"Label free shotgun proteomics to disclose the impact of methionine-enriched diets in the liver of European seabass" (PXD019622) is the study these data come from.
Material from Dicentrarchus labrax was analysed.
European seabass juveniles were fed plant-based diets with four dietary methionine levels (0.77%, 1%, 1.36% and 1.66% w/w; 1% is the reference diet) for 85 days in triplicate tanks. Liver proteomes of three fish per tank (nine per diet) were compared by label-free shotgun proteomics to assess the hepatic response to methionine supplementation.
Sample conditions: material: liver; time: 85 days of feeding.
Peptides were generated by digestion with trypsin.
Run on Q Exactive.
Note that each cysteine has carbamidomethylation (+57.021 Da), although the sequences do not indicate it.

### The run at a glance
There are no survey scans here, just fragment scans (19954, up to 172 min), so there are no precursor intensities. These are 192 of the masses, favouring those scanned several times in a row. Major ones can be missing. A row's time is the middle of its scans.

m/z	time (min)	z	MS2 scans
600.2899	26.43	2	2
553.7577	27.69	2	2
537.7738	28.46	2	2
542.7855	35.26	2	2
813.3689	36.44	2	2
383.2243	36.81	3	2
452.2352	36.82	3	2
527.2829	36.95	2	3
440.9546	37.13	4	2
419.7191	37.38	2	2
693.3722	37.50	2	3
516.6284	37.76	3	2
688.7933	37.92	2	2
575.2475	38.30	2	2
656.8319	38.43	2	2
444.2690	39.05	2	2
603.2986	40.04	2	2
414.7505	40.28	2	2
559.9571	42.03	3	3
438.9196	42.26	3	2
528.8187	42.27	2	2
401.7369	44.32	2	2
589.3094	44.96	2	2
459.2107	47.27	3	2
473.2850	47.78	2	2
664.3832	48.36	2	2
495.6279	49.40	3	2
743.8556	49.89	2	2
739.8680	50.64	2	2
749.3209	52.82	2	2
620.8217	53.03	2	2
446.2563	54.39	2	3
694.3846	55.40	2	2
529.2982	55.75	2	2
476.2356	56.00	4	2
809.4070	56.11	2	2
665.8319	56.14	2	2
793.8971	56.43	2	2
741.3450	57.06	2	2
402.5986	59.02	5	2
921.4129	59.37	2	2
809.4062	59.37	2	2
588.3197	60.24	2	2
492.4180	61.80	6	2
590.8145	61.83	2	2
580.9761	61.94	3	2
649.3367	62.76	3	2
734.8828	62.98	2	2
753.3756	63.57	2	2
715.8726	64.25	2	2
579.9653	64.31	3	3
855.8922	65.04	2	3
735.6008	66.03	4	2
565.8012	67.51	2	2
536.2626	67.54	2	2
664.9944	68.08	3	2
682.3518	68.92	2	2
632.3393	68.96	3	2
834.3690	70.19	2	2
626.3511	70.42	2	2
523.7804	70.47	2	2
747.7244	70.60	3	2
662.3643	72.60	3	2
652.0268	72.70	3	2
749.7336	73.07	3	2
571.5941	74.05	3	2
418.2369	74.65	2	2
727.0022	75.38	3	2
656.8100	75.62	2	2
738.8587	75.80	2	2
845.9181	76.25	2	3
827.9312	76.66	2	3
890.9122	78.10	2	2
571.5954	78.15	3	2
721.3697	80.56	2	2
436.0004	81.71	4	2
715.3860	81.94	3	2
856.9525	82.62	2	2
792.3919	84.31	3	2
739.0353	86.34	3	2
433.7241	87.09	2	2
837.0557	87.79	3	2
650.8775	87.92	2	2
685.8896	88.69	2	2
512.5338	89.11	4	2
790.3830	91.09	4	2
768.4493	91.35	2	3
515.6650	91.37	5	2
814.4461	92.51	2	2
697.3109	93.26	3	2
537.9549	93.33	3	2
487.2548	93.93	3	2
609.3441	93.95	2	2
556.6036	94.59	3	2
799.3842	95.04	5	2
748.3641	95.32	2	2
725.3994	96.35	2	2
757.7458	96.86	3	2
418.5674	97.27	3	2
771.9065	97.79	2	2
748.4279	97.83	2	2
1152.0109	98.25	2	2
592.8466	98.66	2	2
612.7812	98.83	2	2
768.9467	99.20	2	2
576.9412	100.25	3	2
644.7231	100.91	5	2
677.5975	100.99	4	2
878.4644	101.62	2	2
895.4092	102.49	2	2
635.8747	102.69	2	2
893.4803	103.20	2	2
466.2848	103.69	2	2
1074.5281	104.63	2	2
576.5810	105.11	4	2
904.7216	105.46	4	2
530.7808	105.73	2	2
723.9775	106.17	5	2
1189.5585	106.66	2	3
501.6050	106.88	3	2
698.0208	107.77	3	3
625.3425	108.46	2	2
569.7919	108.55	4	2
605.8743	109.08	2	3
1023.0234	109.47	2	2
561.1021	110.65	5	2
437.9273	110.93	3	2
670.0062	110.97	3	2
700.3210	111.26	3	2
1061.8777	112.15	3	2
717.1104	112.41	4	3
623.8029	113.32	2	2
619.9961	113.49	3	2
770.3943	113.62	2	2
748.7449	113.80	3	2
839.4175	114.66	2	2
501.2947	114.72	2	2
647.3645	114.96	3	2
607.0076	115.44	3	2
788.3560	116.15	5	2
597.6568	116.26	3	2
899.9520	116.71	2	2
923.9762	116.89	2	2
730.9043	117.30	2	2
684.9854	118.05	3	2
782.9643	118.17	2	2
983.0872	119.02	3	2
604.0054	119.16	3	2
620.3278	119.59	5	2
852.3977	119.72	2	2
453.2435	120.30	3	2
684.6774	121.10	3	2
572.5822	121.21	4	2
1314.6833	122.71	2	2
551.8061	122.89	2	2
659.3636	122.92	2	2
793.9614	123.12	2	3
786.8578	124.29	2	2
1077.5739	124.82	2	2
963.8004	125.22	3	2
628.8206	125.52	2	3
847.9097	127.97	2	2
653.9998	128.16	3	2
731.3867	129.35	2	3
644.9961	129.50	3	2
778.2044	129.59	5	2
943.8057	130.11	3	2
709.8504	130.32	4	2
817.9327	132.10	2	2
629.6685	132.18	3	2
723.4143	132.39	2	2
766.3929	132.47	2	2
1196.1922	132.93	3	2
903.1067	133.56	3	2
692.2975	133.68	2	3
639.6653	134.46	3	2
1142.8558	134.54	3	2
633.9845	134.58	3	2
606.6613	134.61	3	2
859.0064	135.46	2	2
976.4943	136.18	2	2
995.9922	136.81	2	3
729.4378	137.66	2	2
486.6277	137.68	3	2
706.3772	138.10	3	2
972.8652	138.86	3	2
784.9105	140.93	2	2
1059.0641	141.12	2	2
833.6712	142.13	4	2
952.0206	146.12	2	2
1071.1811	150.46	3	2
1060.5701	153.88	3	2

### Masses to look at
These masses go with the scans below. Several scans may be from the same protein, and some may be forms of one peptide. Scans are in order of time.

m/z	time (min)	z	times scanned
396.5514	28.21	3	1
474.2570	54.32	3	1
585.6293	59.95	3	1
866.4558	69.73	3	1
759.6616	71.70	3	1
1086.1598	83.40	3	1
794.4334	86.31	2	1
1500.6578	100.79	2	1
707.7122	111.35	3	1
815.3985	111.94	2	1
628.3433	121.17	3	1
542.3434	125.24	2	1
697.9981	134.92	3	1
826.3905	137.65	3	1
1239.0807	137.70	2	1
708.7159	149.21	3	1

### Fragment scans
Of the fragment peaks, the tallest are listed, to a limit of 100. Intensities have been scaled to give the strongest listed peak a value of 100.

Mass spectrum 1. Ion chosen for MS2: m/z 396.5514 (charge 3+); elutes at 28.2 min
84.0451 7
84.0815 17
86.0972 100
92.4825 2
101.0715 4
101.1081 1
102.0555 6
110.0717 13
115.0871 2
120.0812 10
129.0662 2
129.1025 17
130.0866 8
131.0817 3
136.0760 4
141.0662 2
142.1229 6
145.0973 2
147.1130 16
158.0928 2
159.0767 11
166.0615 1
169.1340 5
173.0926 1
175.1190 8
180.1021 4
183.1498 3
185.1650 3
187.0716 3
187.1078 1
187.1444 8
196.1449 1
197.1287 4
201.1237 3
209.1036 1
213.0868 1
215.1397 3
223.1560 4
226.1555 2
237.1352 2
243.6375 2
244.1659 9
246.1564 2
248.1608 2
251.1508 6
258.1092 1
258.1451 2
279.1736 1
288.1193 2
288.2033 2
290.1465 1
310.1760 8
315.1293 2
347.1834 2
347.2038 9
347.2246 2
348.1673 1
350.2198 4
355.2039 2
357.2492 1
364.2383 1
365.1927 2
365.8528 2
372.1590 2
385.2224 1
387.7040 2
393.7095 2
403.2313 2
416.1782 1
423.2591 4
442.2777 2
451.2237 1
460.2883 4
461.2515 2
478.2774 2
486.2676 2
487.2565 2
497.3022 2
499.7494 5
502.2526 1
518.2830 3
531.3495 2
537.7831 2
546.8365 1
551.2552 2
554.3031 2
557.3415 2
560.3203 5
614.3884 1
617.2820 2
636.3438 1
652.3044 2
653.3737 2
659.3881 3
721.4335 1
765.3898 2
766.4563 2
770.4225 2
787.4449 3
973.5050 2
First choice: ITGEQVHIYK
Chance of being right: 0.99
Peak assignments:
84.0451 → imm. E-18
84.0815 → imm. K-17
86.0972 → imm. L/I
101.0715 → imm. Q
101.1081 → imm. K
102.0555 → imm. E
110.0717 → imm. H
129.1025 → y1-18
130.0866 → y1-17
131.0817 → internal-TG-28
136.0760 → imm. Y
141.0662 → internal-TG-18
147.1130 → y1
159.0767 → internal-TG
187.0716 → internal-GE
187.1444 → a2
197.1287 → b2-18
215.1397 → b2
223.1560 → internal-HI-28
237.1352 → internal-VH
244.1659 → a3
251.1508 → internal-HI
258.1092 → internal-EQ
288.1193 → internal-TGE
310.1760 → y2
315.1293 → internal-GEQ
350.2198 → internal-VHI
365.1927 → internal-QVH
416.1782 → internal-TGEQ
423.2591 → y3
478.2774 → internal-QVHI
487.2565 → y8^2+
537.7831 → y9^2+
560.3203 → y4
659.3881 → y5
765.3898 → b7
770.4225 → y6-17
787.4449 → y6
973.5050 → y8

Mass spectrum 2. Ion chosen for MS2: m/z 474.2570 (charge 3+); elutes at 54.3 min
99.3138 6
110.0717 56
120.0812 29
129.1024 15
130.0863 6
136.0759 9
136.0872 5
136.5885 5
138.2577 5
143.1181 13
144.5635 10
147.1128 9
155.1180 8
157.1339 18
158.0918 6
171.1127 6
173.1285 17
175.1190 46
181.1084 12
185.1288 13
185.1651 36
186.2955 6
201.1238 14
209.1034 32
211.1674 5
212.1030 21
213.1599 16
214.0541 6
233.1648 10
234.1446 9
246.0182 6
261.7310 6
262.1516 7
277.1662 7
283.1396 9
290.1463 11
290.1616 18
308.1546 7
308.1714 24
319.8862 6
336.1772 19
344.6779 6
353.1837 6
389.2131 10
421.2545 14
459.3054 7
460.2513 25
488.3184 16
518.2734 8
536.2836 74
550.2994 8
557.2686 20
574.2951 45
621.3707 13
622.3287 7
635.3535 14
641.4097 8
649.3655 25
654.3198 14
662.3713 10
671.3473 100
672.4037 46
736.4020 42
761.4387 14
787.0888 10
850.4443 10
First choice: HAVLDITPNAVDR
Chance of being right: 0.99
Peak assignments:
110.0717 → imm. H
143.1181 → internal-AV-28
158.0918 → y1-17
171.1127 → internal-AV
175.1190 → y1
181.1084 → a2
185.1651 → internal-VL-28
209.1034 → b2
212.1030 → internal-PN
213.1599 → internal-VL
283.1396 → internal-PNA
290.1463 → y2
290.1616 → b3-18
308.1714 → b3
336.1772 → y6^2+
389.2131 → y3
421.2545 → b4
460.2513 → y4
518.2734 → b5-18
536.2836 → b5
557.2686 → y5-17
574.2951 → y5
621.3707 → a6
649.3655 → b6
654.3198 → y6-17
671.3473 → y6

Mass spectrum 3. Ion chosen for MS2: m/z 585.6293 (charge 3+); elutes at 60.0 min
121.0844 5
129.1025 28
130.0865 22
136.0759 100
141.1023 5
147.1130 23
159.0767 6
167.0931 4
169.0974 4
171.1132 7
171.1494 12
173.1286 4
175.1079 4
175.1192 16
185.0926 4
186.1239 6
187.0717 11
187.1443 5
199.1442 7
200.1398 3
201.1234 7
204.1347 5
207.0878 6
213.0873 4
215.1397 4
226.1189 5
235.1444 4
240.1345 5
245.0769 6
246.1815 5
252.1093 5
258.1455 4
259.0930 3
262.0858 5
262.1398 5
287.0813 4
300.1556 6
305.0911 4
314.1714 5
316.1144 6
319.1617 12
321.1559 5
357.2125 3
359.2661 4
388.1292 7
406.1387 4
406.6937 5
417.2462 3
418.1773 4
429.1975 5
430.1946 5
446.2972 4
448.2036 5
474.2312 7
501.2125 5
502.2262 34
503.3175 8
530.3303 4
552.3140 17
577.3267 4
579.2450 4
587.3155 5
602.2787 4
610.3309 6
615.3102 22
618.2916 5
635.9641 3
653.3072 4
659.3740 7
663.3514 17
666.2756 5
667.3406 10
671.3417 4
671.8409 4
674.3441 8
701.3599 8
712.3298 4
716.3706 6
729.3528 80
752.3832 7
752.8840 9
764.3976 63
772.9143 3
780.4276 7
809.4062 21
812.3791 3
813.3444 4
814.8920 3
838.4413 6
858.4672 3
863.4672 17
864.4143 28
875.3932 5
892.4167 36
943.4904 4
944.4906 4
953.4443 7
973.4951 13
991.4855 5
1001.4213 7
First choice: HNFRQEYLDTLYR
Chance of being right: 0.90
Peak assignments:
136.0759 → imm. Y
175.1192 → y1
252.1093 → b2
321.1559 → y2-17
406.6937 → b6^2+
552.3140 → y4
602.2787 → b9^2+
667.3406 → y5
752.3832 → y11^2+
752.8840 → y11^2+ isotope
780.4276 → y6
809.4062 → y12^2+
812.3791 → b6
943.4904 → y7
944.4906 → y7 isotope

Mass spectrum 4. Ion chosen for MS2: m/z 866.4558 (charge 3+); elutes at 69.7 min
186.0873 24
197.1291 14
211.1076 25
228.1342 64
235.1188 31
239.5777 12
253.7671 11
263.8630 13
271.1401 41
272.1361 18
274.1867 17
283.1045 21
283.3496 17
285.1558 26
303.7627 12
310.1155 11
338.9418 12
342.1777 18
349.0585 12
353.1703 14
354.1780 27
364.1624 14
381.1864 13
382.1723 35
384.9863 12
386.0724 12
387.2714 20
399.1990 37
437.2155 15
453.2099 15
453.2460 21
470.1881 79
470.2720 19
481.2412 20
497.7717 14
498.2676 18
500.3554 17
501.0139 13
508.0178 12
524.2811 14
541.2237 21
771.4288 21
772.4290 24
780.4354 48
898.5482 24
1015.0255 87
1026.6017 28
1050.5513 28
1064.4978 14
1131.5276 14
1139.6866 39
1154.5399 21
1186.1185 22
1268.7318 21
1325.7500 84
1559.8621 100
First choice: VQGNVAPEQDPHGELQGQNVLIVR
Chance of being right: 0.99
Peak assignments:
186.0873 → internal-QG
211.1076 → b2-17
228.1342 → b2
235.1188 → internal-PH
271.1401 → internal-GNV
274.1867 → y2
285.1558 → b3
342.1777 → internal-QNV
381.1864 → b4-18
382.1723 → b4-17
387.2714 → y3
399.1990 → b4
437.2155 → internal-HGEL
470.1881 → internal-PEQD
470.2720 → a5
481.2412 → b5-17
498.2676 → b5
500.3554 → y4
771.4288 → y14-18^2+
780.4354 → y14^2+
898.5482 → y8
1015.0255 → y18^2+
1026.6017 → y9
1050.5513 → y19^2+
1139.6866 → y10
1268.7318 → y11
1325.7500 → y12
1559.8621 → y14

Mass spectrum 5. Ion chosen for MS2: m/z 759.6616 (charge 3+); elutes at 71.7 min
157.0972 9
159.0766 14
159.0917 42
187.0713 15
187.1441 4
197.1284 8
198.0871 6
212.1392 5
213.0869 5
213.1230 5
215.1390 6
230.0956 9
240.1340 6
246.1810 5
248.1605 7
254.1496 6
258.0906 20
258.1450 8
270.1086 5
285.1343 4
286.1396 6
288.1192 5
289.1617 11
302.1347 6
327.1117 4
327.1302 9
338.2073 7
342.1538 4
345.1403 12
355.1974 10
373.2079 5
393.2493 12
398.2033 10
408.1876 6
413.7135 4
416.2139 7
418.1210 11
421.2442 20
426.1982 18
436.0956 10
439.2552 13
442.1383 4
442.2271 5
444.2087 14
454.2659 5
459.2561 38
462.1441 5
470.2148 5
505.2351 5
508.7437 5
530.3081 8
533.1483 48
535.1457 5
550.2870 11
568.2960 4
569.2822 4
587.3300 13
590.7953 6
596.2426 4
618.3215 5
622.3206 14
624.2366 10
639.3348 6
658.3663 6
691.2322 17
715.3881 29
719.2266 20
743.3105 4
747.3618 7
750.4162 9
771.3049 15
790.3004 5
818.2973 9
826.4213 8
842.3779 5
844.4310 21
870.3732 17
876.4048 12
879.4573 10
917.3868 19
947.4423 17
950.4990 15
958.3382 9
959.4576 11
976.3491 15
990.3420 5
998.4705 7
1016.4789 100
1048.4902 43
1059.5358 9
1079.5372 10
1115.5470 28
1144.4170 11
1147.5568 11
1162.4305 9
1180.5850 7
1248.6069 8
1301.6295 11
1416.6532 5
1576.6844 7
First choice: no peptide assigned

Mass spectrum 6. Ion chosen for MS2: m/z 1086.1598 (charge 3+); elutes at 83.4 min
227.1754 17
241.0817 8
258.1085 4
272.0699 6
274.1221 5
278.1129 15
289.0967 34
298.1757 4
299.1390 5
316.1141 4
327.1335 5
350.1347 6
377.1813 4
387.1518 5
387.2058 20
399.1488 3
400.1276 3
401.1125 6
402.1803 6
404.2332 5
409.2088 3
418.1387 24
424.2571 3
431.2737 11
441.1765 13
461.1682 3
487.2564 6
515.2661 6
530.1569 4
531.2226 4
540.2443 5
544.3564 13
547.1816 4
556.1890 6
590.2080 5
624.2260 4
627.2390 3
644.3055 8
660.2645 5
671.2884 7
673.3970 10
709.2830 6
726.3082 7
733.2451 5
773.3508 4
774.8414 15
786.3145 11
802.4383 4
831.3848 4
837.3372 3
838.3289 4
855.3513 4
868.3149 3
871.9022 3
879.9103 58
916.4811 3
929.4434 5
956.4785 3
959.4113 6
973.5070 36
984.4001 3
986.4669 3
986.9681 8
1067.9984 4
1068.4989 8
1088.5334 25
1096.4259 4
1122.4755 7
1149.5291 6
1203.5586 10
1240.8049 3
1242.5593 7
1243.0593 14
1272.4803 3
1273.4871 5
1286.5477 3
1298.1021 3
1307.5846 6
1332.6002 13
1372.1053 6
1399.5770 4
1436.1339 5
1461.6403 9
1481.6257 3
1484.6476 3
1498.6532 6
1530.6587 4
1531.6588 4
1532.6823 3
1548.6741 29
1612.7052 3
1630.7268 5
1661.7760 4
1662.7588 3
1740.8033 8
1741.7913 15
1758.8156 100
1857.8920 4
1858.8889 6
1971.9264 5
First choice: LLCQEEGEYYNVPISEEDDGNEELRQK
Chance of being right: 0.99
Peak assignments:
227.1754 → b2
258.1085 → internal-QE
274.1221 → internal-LC
278.1129 → internal-YN
289.0967 → internal-CQ
298.1757 → internal-PIS
299.1390 → internal-YY-28
316.1141 → internal-EEG
327.1335 → internal-YY
350.1347 → internal-GEY
377.1813 → internal-YNV
387.1518 → internal-QEE
387.2058 → b3
400.1276 → internal-CQE-18
402.1803 → internal-LCQ
418.1387 → internal-CQE
424.2571 → internal-NVPI
431.2737 → y3
441.1765 → internal-YYN
487.2564 → y8^2+
515.2661 → b4
531.2226 → internal-LCQE
540.2443 → internal-YYNV
544.3564 → y4
547.1816 → internal-CQEE
644.3055 → b5
671.2884 → internal-PISEED
673.3970 → y5
773.3508 → b6
774.8414 → y13^2+
802.4383 → y6
831.3848 → y14^2+
879.9103 → y15^2+
916.4811 → y7
929.4434 → y16^2+
956.4785 → y8-17
959.4113 → b8
973.5070 → y8
986.4669 → y17^2+
1067.9984 → y18^2+
1068.4989 → y18^2+ isotope
1088.5334 → y9
1122.4755 → b9
1149.5291 → y19^2+
1203.5586 → y10
1242.5593 → y21^2+
1243.0593 → y21^2+ isotope
1332.6002 → y11
1399.5770 → b11
1461.6403 → y12
1481.6257 → b12-17
1498.6532 → b12
1530.6587 → y13-18
1531.6588 → y13-17
1548.6741 → y13
1740.8033 → y15-18
1741.7913 → y15-17
1758.8156 → y15
1857.8920 → y16
1858.8889 → y16 isotope
1971.9264 → y17

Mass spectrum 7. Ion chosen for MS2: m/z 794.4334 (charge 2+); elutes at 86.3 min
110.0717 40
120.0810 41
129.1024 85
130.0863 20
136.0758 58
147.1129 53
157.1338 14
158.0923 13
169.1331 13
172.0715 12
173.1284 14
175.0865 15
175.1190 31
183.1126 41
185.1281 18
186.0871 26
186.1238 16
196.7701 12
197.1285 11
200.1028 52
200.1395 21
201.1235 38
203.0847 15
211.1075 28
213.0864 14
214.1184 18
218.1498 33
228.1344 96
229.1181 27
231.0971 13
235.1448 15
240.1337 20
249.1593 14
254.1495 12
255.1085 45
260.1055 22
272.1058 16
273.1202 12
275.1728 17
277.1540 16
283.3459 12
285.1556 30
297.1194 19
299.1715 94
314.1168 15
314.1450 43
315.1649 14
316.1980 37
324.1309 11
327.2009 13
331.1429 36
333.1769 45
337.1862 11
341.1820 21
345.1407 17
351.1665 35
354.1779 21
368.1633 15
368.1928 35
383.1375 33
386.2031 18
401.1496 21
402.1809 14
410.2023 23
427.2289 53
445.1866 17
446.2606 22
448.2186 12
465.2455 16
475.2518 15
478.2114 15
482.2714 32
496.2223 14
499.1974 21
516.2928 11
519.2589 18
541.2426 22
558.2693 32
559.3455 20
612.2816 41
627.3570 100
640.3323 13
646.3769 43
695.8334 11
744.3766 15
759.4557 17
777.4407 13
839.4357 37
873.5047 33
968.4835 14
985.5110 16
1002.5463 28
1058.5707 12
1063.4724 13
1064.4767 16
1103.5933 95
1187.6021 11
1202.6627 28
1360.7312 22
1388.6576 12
First choice: INGTVTENLSLIDAK
Chance of being right: 0.99
Peak assignments:
129.1024 → y1-18
130.0863 → y1-17
147.1129 → y1
200.1395 → a2
201.1235 → y2-17
211.1075 → b2-17
218.1498 → y2
228.1344 → b2
255.1085 → internal-NGT-18
273.1202 → internal-NGT
285.1556 → b3
315.1649 → y3-18
333.1769 → y3
345.1407 → internal-TEN
368.1928 → b4-18
386.2031 → b4
446.2606 → y4
559.3455 → y5
646.3769 → y6
759.4557 → y7
873.5047 → y8
985.5110 → y9-17
1002.5463 → y9
1103.5933 → y10
1202.6627 → y11
1360.7312 → y13

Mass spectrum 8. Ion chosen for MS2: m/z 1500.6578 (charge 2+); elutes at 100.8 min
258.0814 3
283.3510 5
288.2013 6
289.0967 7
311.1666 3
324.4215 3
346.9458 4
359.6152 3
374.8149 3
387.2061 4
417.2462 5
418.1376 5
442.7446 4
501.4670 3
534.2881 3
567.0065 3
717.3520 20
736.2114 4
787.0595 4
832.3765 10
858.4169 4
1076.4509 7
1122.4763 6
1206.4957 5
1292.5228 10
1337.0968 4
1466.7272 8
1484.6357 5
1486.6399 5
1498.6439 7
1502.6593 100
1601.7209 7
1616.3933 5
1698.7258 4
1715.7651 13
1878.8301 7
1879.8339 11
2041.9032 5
Compared with scan 6, the neutral mass is about 256.16 Da lighter. The peaks in common include scan 6's b3, b9 and b12. Moved by the same mass: scan 6's y4 to 288.2013 (y2 here), y5 to 417.2462 (y3 here), y8 to 717.3520 (y6 here), y9 to 832.3765 (y7 here), y11 to 1076.4509 (y9 here).
First choice: LLCQEEGEYYNVPISEEDDGNEELR
Chance of being right: 0.99
Peak assignments:
288.2013 → y2
289.0967 → internal-CQ
387.2061 → b3
417.2462 → y3
418.1376 → internal-CQE
717.3520 → y6
832.3765 → y7
1076.4509 → y9
1122.4763 → b9
1292.5228 → y11
1484.6357 → y13-18
1498.6439 → b12
1502.6593 → y13
1601.7209 → y14
1698.7258 → y15-17
1715.7651 → y15
1878.8301 → y16
1879.8339 → y16 isotope
2041.9032 → y17

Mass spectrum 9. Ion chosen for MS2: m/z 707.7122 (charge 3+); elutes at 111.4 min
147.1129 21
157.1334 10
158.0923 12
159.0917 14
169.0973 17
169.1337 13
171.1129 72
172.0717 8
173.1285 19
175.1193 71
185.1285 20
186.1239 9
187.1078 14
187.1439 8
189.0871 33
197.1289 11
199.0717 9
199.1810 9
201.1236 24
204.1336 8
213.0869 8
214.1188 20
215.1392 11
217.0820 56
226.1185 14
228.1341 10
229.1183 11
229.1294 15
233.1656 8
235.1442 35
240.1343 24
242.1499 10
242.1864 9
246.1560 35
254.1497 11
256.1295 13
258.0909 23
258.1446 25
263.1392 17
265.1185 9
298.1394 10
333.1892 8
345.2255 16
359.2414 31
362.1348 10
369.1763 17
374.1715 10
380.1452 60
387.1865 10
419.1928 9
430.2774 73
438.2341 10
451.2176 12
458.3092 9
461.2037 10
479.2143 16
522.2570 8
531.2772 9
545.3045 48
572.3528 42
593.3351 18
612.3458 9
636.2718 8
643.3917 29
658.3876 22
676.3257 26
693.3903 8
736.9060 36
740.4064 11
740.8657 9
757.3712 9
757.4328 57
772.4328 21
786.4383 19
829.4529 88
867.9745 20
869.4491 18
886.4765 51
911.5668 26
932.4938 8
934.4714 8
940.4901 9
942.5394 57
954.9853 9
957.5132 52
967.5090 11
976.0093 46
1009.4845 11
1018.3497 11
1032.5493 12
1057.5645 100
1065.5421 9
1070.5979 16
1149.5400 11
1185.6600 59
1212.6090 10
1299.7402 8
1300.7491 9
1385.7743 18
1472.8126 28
First choice: AVSEYVSSIKDLGNLDAIAR
Chance of being right: 0.99
Peak assignments:
157.1334 → internal-AI-28
158.0923 → y1-17
169.0973 → internal-VS-18
171.1129 → b2
172.0717 → internal-GN
173.1285 → internal-SI-28
175.1193 → y1
185.1285 → internal-AI
187.1078 → internal-VS
189.0871 → internal-SE-28
199.0717 → internal-SE-18
201.1236 → internal-SI
217.0820 → internal-SE
228.1341 → internal-NL
229.1183 → internal-DL
229.1294 → y2-17
235.1442 → internal-YV-28
240.1343 → b3-18
242.1864 → internal-IK
246.1560 → y2
258.1446 → b3
263.1392 → internal-YV
359.2414 → y3
362.1348 → internal-SEY-18
369.1763 → b4-18
380.1452 → internal-SEY
387.1865 → b4
430.2774 → y4
479.2143 → internal-VSEY
545.3045 → y5
593.3351 → y11^2+
658.3876 → y6
693.3903 → y13^2+
736.9060 → y14^2+
772.4328 → y7
786.4383 → y15^2+
829.4529 → y8
867.9745 → y16^2+
932.4938 → y17^2+
942.5394 → y9
976.0093 → y18^2+
1057.5645 → y10
1185.6600 → y11
1385.7743 → y13
1472.8126 → y14

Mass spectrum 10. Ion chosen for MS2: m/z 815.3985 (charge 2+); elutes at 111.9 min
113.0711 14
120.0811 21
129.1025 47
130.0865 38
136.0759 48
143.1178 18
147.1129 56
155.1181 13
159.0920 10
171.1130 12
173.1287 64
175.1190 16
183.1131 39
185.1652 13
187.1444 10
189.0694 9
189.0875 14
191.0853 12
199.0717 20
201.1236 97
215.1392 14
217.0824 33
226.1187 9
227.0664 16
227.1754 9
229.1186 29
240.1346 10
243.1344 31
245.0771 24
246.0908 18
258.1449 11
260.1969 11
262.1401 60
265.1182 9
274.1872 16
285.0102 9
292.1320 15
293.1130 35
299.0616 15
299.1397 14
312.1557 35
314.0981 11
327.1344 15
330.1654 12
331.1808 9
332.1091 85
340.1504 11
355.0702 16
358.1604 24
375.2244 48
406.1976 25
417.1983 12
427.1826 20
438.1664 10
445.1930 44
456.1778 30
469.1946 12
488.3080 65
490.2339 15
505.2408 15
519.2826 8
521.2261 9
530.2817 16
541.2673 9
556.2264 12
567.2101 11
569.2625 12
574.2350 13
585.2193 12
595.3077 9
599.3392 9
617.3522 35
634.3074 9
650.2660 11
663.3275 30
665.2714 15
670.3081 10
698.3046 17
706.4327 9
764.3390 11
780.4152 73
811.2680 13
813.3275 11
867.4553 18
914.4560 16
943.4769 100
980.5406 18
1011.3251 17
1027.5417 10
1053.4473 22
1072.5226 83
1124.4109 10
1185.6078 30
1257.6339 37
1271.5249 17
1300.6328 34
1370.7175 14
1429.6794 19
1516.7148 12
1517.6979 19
First choice: LSEDLEYYELLDK
Chance of being right: 0.99
Peak assignments:
129.1025 → y1-18
130.0865 → y1-17
136.0759 → imm. Y
147.1129 → y1
173.1287 → a2
183.1131 → b2-18
189.0875 → internal-SE-28
199.0717 → internal-SE-18
201.1236 → b2
215.1392 → internal-LE-28
217.0824 → internal-SE
227.0664 → internal-ED-18
227.1754 → internal-LL
229.1186 → internal-DL
243.1344 → internal-LE
245.0771 → internal-ED
262.1401 → y2
265.1182 → internal-EY-28
293.1130 → internal-EY
299.1397 → internal-YY-28
312.1557 → b3-18
314.0981 → internal-SED-18
327.1344 → internal-YY
330.1654 → b3
332.1091 → internal-SED
340.1504 → internal-EDL-18
358.1604 → internal-EDL
375.2244 → y3
406.1976 → internal-LEY
417.1983 → a4
427.1826 → b4-18
438.1664 → internal-EYY-18
445.1930 → b4
456.1778 → internal-EYY
488.3080 → y4
519.2826 → internal-YELL
521.2261 → internal-DLEY
569.2625 → internal-LEYY
585.2193 → internal-EYYE
599.3392 → y5-18
617.3522 → y5
780.4152 → y6
943.4769 → y7
1072.5226 → y8
1185.6078 → y9
1300.6328 → y10
1429.6794 → y11
1516.7148 → y12
Probably mixed in: GMGLSMGTMVCGWDK (2+), giving b2 189.0694, b3 246.0908, y4 505.2408, y5 665.2714, y6 764.3390, y9 1053.4473, y11 1271.5249

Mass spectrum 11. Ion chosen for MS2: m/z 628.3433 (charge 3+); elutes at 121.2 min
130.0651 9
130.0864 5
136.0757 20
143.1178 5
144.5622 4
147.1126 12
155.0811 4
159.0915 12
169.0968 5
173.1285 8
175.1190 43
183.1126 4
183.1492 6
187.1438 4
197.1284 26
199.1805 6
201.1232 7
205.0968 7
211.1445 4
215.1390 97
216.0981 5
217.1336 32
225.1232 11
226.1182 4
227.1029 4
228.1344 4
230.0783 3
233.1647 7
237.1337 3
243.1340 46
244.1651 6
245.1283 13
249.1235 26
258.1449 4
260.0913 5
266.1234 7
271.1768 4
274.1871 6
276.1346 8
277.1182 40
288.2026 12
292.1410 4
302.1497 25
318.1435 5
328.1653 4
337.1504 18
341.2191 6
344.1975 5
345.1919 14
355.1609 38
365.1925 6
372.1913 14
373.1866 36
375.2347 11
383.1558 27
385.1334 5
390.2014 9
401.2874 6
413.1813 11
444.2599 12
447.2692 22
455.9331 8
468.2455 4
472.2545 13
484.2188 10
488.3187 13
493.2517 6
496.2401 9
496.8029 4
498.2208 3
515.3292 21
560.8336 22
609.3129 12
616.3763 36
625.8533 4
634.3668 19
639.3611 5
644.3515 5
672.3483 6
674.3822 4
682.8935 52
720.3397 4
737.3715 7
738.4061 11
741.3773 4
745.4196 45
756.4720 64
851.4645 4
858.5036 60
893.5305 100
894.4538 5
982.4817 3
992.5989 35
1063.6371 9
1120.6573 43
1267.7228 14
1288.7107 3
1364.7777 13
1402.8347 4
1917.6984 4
First choice: ELFEPFGAVHQINILR
Chance of being right: 0.99
Peak assignments:
175.1190 → y1
205.0968 → internal-FG
215.1390 → a2
217.1336 → internal-PF-28
225.1232 → b2-18
227.1029 → internal-EP
228.1344 → internal-IN
237.1337 → internal-VH
243.1340 → b2
245.1283 → internal-PF
249.1235 → internal-FE-28
266.1234 → internal-HQ
271.1768 → y2-17
276.1346 → internal-FGA
277.1182 → internal-FE
288.2026 → y2
302.1497 → internal-PFG
341.2191 → internal-INI
365.1925 → internal-VHQ
372.1913 → b3-18
373.1866 → internal-PFGA
390.2014 → b3
401.2874 → y3
447.2692 → y7^2+
472.2545 → internal-PFGAV
493.2517 → internal-HQIN
496.8029 → y8^2+
515.3292 → y4
560.8336 → y10^2+
609.3129 → internal-PFGAVH
625.8533 → y11-17^2+
634.3668 → y11^2+
674.3822 → y12-17^2+
682.8935 → y12^2+
738.4061 → y13-18^2+
756.4720 → y6
893.5305 → y7
992.5989 → y8
1063.6371 → y9
1120.6573 → y10
1267.7228 → y11
1364.7777 → y12

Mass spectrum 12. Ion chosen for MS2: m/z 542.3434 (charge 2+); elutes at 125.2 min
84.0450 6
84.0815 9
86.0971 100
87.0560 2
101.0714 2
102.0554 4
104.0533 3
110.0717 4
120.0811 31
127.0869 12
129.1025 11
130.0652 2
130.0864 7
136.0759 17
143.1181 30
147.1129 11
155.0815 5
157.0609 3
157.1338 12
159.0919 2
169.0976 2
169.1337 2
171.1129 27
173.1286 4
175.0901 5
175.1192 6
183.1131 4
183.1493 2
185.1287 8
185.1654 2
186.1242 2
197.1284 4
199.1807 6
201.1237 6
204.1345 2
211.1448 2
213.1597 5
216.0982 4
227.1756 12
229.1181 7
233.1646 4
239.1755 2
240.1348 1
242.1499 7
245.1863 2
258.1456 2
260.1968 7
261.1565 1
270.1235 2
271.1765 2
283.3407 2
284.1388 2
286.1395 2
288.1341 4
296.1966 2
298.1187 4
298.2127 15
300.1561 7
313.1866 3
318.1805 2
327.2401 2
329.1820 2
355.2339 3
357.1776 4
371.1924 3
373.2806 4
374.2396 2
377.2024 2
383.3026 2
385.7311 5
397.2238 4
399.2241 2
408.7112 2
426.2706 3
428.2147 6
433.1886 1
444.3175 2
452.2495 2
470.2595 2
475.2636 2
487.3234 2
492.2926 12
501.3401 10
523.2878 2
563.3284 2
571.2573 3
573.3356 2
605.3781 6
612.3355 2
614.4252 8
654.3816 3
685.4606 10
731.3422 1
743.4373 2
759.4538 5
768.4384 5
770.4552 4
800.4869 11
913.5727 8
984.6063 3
First choice: VALDALGALLK
Chance of being right: 0.99
Peak assignments:
84.0815 → imm. K-17
86.0971 → imm. L/I
129.1025 → y1-18
130.0864 → y1-17
143.1181 → a2
147.1129 → y1
171.1129 → b2
242.1499 → internal-ALG
260.1968 → y2
298.2127 → internal-ALL
300.1561 → internal-ALD
313.1866 → internal-ALGA
355.2339 → internal-LGAL
357.1776 → internal-DALG
371.1924 → internal-ALDA
373.2806 → y3
399.2241 → b4
444.3175 → y4
452.2495 → b5-18
470.2595 → b5
501.3401 → y5
614.4252 → y6
685.4606 → y7
800.4869 → y8
913.5727 → y9
984.6063 → y10

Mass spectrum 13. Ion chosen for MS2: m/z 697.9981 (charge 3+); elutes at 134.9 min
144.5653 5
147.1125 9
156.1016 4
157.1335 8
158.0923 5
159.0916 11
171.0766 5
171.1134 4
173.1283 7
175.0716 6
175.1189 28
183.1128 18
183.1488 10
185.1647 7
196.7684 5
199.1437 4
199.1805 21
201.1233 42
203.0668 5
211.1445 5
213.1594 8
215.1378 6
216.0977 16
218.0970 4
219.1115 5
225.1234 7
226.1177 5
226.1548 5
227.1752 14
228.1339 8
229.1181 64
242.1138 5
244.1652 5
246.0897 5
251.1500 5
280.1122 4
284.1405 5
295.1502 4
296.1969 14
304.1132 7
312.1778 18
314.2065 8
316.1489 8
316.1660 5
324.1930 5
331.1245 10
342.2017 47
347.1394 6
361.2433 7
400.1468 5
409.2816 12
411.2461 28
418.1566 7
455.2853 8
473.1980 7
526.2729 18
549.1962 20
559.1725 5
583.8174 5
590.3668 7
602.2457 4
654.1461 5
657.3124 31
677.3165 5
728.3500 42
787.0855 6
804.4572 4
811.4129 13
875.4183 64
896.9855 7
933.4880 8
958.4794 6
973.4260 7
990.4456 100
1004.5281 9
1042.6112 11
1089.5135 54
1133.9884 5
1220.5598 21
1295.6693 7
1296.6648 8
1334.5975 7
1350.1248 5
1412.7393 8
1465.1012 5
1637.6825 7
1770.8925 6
First choice: LDLLSDTNMVDFAMDVHR
Chance of being right: 0.99
Peak assignments:
158.0923 → y1-17
175.0716 → internal-SD-28
175.1189 → y1
199.1805 → internal-LL-28
201.1233 → a2
203.0668 → internal-SD
216.0977 → internal-TN
218.0970 → internal-NM-28
219.1115 → internal-FA
227.1752 → internal-LL
229.1181 → b2
246.0897 → internal-NM
295.1502 → y2-17
304.1132 → internal-SDT
312.1778 → y2
314.2065 → a3
316.1489 → internal-LSD
324.1930 → b3-18
331.1245 → internal-DTN
342.2017 → b3
347.1394 → internal-TNM
411.2461 → y3
418.1566 → internal-SDTN
455.2853 → b4
526.2729 → y4
657.3124 → y5
728.3500 → y6
875.4183 → y7
973.4260 → y8-17
990.4456 → y8
1089.5135 → y9
1220.5598 → y10
1334.5975 → y11

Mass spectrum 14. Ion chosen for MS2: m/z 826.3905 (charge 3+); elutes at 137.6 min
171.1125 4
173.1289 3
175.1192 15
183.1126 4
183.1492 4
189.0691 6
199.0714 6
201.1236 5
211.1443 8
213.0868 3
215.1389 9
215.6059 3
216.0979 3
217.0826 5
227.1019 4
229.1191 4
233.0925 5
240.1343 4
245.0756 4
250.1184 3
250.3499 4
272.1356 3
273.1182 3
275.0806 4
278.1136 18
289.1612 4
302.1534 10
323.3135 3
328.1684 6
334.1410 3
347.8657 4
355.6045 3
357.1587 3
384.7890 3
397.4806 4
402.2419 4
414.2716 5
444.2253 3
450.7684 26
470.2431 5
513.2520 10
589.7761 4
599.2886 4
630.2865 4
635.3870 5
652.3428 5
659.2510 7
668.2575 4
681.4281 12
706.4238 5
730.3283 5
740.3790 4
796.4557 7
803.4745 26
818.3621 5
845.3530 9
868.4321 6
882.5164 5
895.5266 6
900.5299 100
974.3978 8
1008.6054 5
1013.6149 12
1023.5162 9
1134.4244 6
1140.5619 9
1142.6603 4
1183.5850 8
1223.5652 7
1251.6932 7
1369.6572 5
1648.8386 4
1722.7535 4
First choice: MPVCIEDECNSELPPASLLFR
Chance of being right: 0.99
Peak assignments:
173.1289 → internal-SL-28
175.1192 → y1
183.1126 → internal-SL-18
183.1492 → internal-LP-28
199.0714 → internal-SE-18
201.1236 → internal-SL
211.1443 → internal-LP
217.0826 → internal-SE
245.0756 → internal-ED
275.0806 → internal-CN
328.1684 → b3
357.1587 → internal-PVC
402.2419 → y7^2+
450.7684 → y8^2+
470.2431 → internal-PVCI
599.2886 → internal-PVCIE
635.3870 → y5
706.4238 → y6
730.3283 → b6
803.4745 → y7
845.3530 → b7
882.5164 → y8-18
900.5299 → y8
974.3978 → b8
1013.6149 → y9
1134.4244 → b9
1142.6603 → y10

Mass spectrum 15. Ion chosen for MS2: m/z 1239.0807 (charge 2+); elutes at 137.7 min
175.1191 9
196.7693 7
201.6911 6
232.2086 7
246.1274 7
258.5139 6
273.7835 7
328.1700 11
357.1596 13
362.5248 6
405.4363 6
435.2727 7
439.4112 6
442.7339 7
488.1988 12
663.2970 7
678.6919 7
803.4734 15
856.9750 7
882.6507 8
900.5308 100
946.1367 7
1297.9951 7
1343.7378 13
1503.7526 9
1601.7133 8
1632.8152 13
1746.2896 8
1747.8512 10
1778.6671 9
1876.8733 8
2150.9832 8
Same neutral mass as scan 14, at another charge and at about the same time. The peaks in common include that scan's b3, y1, y7 and y8.
First choice: MPVCIEDECNSELPPASLLFR
Chance of being right: 0.99
Peak assignments:
175.1191 → y1
328.1700 → b3
357.1596 → internal-PVC
435.2727 → y3
488.1988 → b4
803.4734 → y7
900.5308 → y8
1343.7378 → y12
1503.7526 → y13
1632.8152 → y14
1747.8512 → y15
1876.8733 → y16

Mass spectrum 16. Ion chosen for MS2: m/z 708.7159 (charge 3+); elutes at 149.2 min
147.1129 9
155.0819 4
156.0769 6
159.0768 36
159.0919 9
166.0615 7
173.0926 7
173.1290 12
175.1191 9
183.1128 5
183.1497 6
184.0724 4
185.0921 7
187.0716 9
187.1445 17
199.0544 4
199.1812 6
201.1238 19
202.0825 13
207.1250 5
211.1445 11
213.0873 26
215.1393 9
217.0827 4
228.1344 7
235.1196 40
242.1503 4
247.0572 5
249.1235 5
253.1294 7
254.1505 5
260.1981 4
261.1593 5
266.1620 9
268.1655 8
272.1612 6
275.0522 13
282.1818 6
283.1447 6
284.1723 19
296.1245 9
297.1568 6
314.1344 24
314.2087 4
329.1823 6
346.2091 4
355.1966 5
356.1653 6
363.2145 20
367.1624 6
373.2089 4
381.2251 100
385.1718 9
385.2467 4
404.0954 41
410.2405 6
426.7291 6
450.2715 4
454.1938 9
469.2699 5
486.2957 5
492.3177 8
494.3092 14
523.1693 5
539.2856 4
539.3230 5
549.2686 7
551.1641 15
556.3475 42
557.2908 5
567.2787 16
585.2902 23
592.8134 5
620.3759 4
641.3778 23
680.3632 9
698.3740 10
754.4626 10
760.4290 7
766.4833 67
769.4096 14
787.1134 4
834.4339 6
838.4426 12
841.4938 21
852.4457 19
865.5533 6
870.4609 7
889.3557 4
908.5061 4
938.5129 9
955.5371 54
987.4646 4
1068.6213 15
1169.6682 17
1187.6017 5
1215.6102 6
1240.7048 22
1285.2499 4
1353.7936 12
First choice: DAPDTASLLATINSLFLPHK
Chance of being right: 0.98
Peak assignments:
147.1129 → y1
159.0768 → a2
187.0716 → b2
254.1505 → internal-ASL-18
266.1620 → y2-18
272.1612 → internal-ASL
284.1723 → y2
296.1245 → internal-PDT-18
314.1344 → internal-PDT
314.2087 → internal-SLL
329.1823 → internal-TIN
363.2145 → y3-18
373.2089 → internal-TASL
381.2251 → y3
385.1718 → internal-APDT
385.2467 → internal-ASLL
469.2699 → y8-18^2+
494.3092 → y4
585.2902 → internal-PDTASL
641.3778 → y5
754.4626 → y6
841.4938 → y7
938.5129 → y8-17
955.5371 → y8
1068.6213 → y9
1169.6682 → y10
1240.7048 → y11
1353.7936 → y12

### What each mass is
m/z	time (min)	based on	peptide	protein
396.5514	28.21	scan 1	ITGEQVHIYK	Oxysterol-binding protein (A0A8C4EDV9)
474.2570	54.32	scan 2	HAVLDITPNAVDR	tjp1a
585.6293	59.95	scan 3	HNFRQEYLDTLYR	EIF3E
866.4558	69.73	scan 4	VQGNVAPEQDPHGELQGQNVLIVR	spata20
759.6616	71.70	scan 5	no label	-
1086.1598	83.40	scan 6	LLCQEEGEYYNVPISEEDDGNEELRQK	prkcaa
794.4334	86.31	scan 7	INGTVTENLSLIDAK	tjp1a
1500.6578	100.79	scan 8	LLCQEEGEYYNVPISEEDDGNEELR	prkcaa
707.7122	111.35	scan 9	AVSEYVSSIKDLGNLDAIAR	fam120c
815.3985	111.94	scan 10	LSEDLEYYELLDK	a variant or close relative of Oxysterol-binding protein (A0A8C4EDV9)
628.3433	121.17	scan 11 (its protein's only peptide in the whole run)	ELFEPFGAVHQINILR	RRM domain-containing protein (A0A8C4IKE5) (rests on one peptide)
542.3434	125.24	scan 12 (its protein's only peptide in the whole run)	VALDALGALLK	Cytosolic carboxypeptidase 1 (A0A8C4NRD8) (rests on one peptide)
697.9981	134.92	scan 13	LDLLSDTNMVDFAMDVHR	EIF3E
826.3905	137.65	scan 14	MPVCIEDECNSELPPASLLFR	fam120c
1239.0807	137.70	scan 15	MPVCIEDECNSELPPASLLFR	fam120c
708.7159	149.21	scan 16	DAPDTASLLATINSLFLPHK	spata20

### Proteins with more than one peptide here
- Scans 1 and 10: 2 peptides of Oxysterol-binding protein (LOC127379171, A0A8C4EDV9) or of its close relatives.
- Scans 2 and 7: 2 peptides of Zona occludens protein 1 (tjp1a, A0A8C4HU27). These scans cover residues 344-358 and 820-832 of its 1812 residues.
- Scans 3 and 13: 2 peptides of Eukaryotic translation initiation factor 3 subunit E (EIF3E, A0A8P4JV12). These scans cover residues 42-59 and 122-134 of its 504 residues.
- Scans 4 and 16: 2 peptides of Spermatogenesis associated 20 (spata20, A0A8C4F973). These scans cover residues 465-488 and 738-757 of its 821 residues.
- Scans 6 and 8: 2 peptides of Protein kinase C (prkcaa, A0A8C4HHG7). These scans cover residues 275-301 of its 688 residues.
- Scans 9, 14 and 15: 2 peptides of Constitutive coactivator of PPAR-gamma-like protein 2 (fam120c, A0A8P4GN28). These scans cover residues 299-318 and 564-584 of its 1040 residues.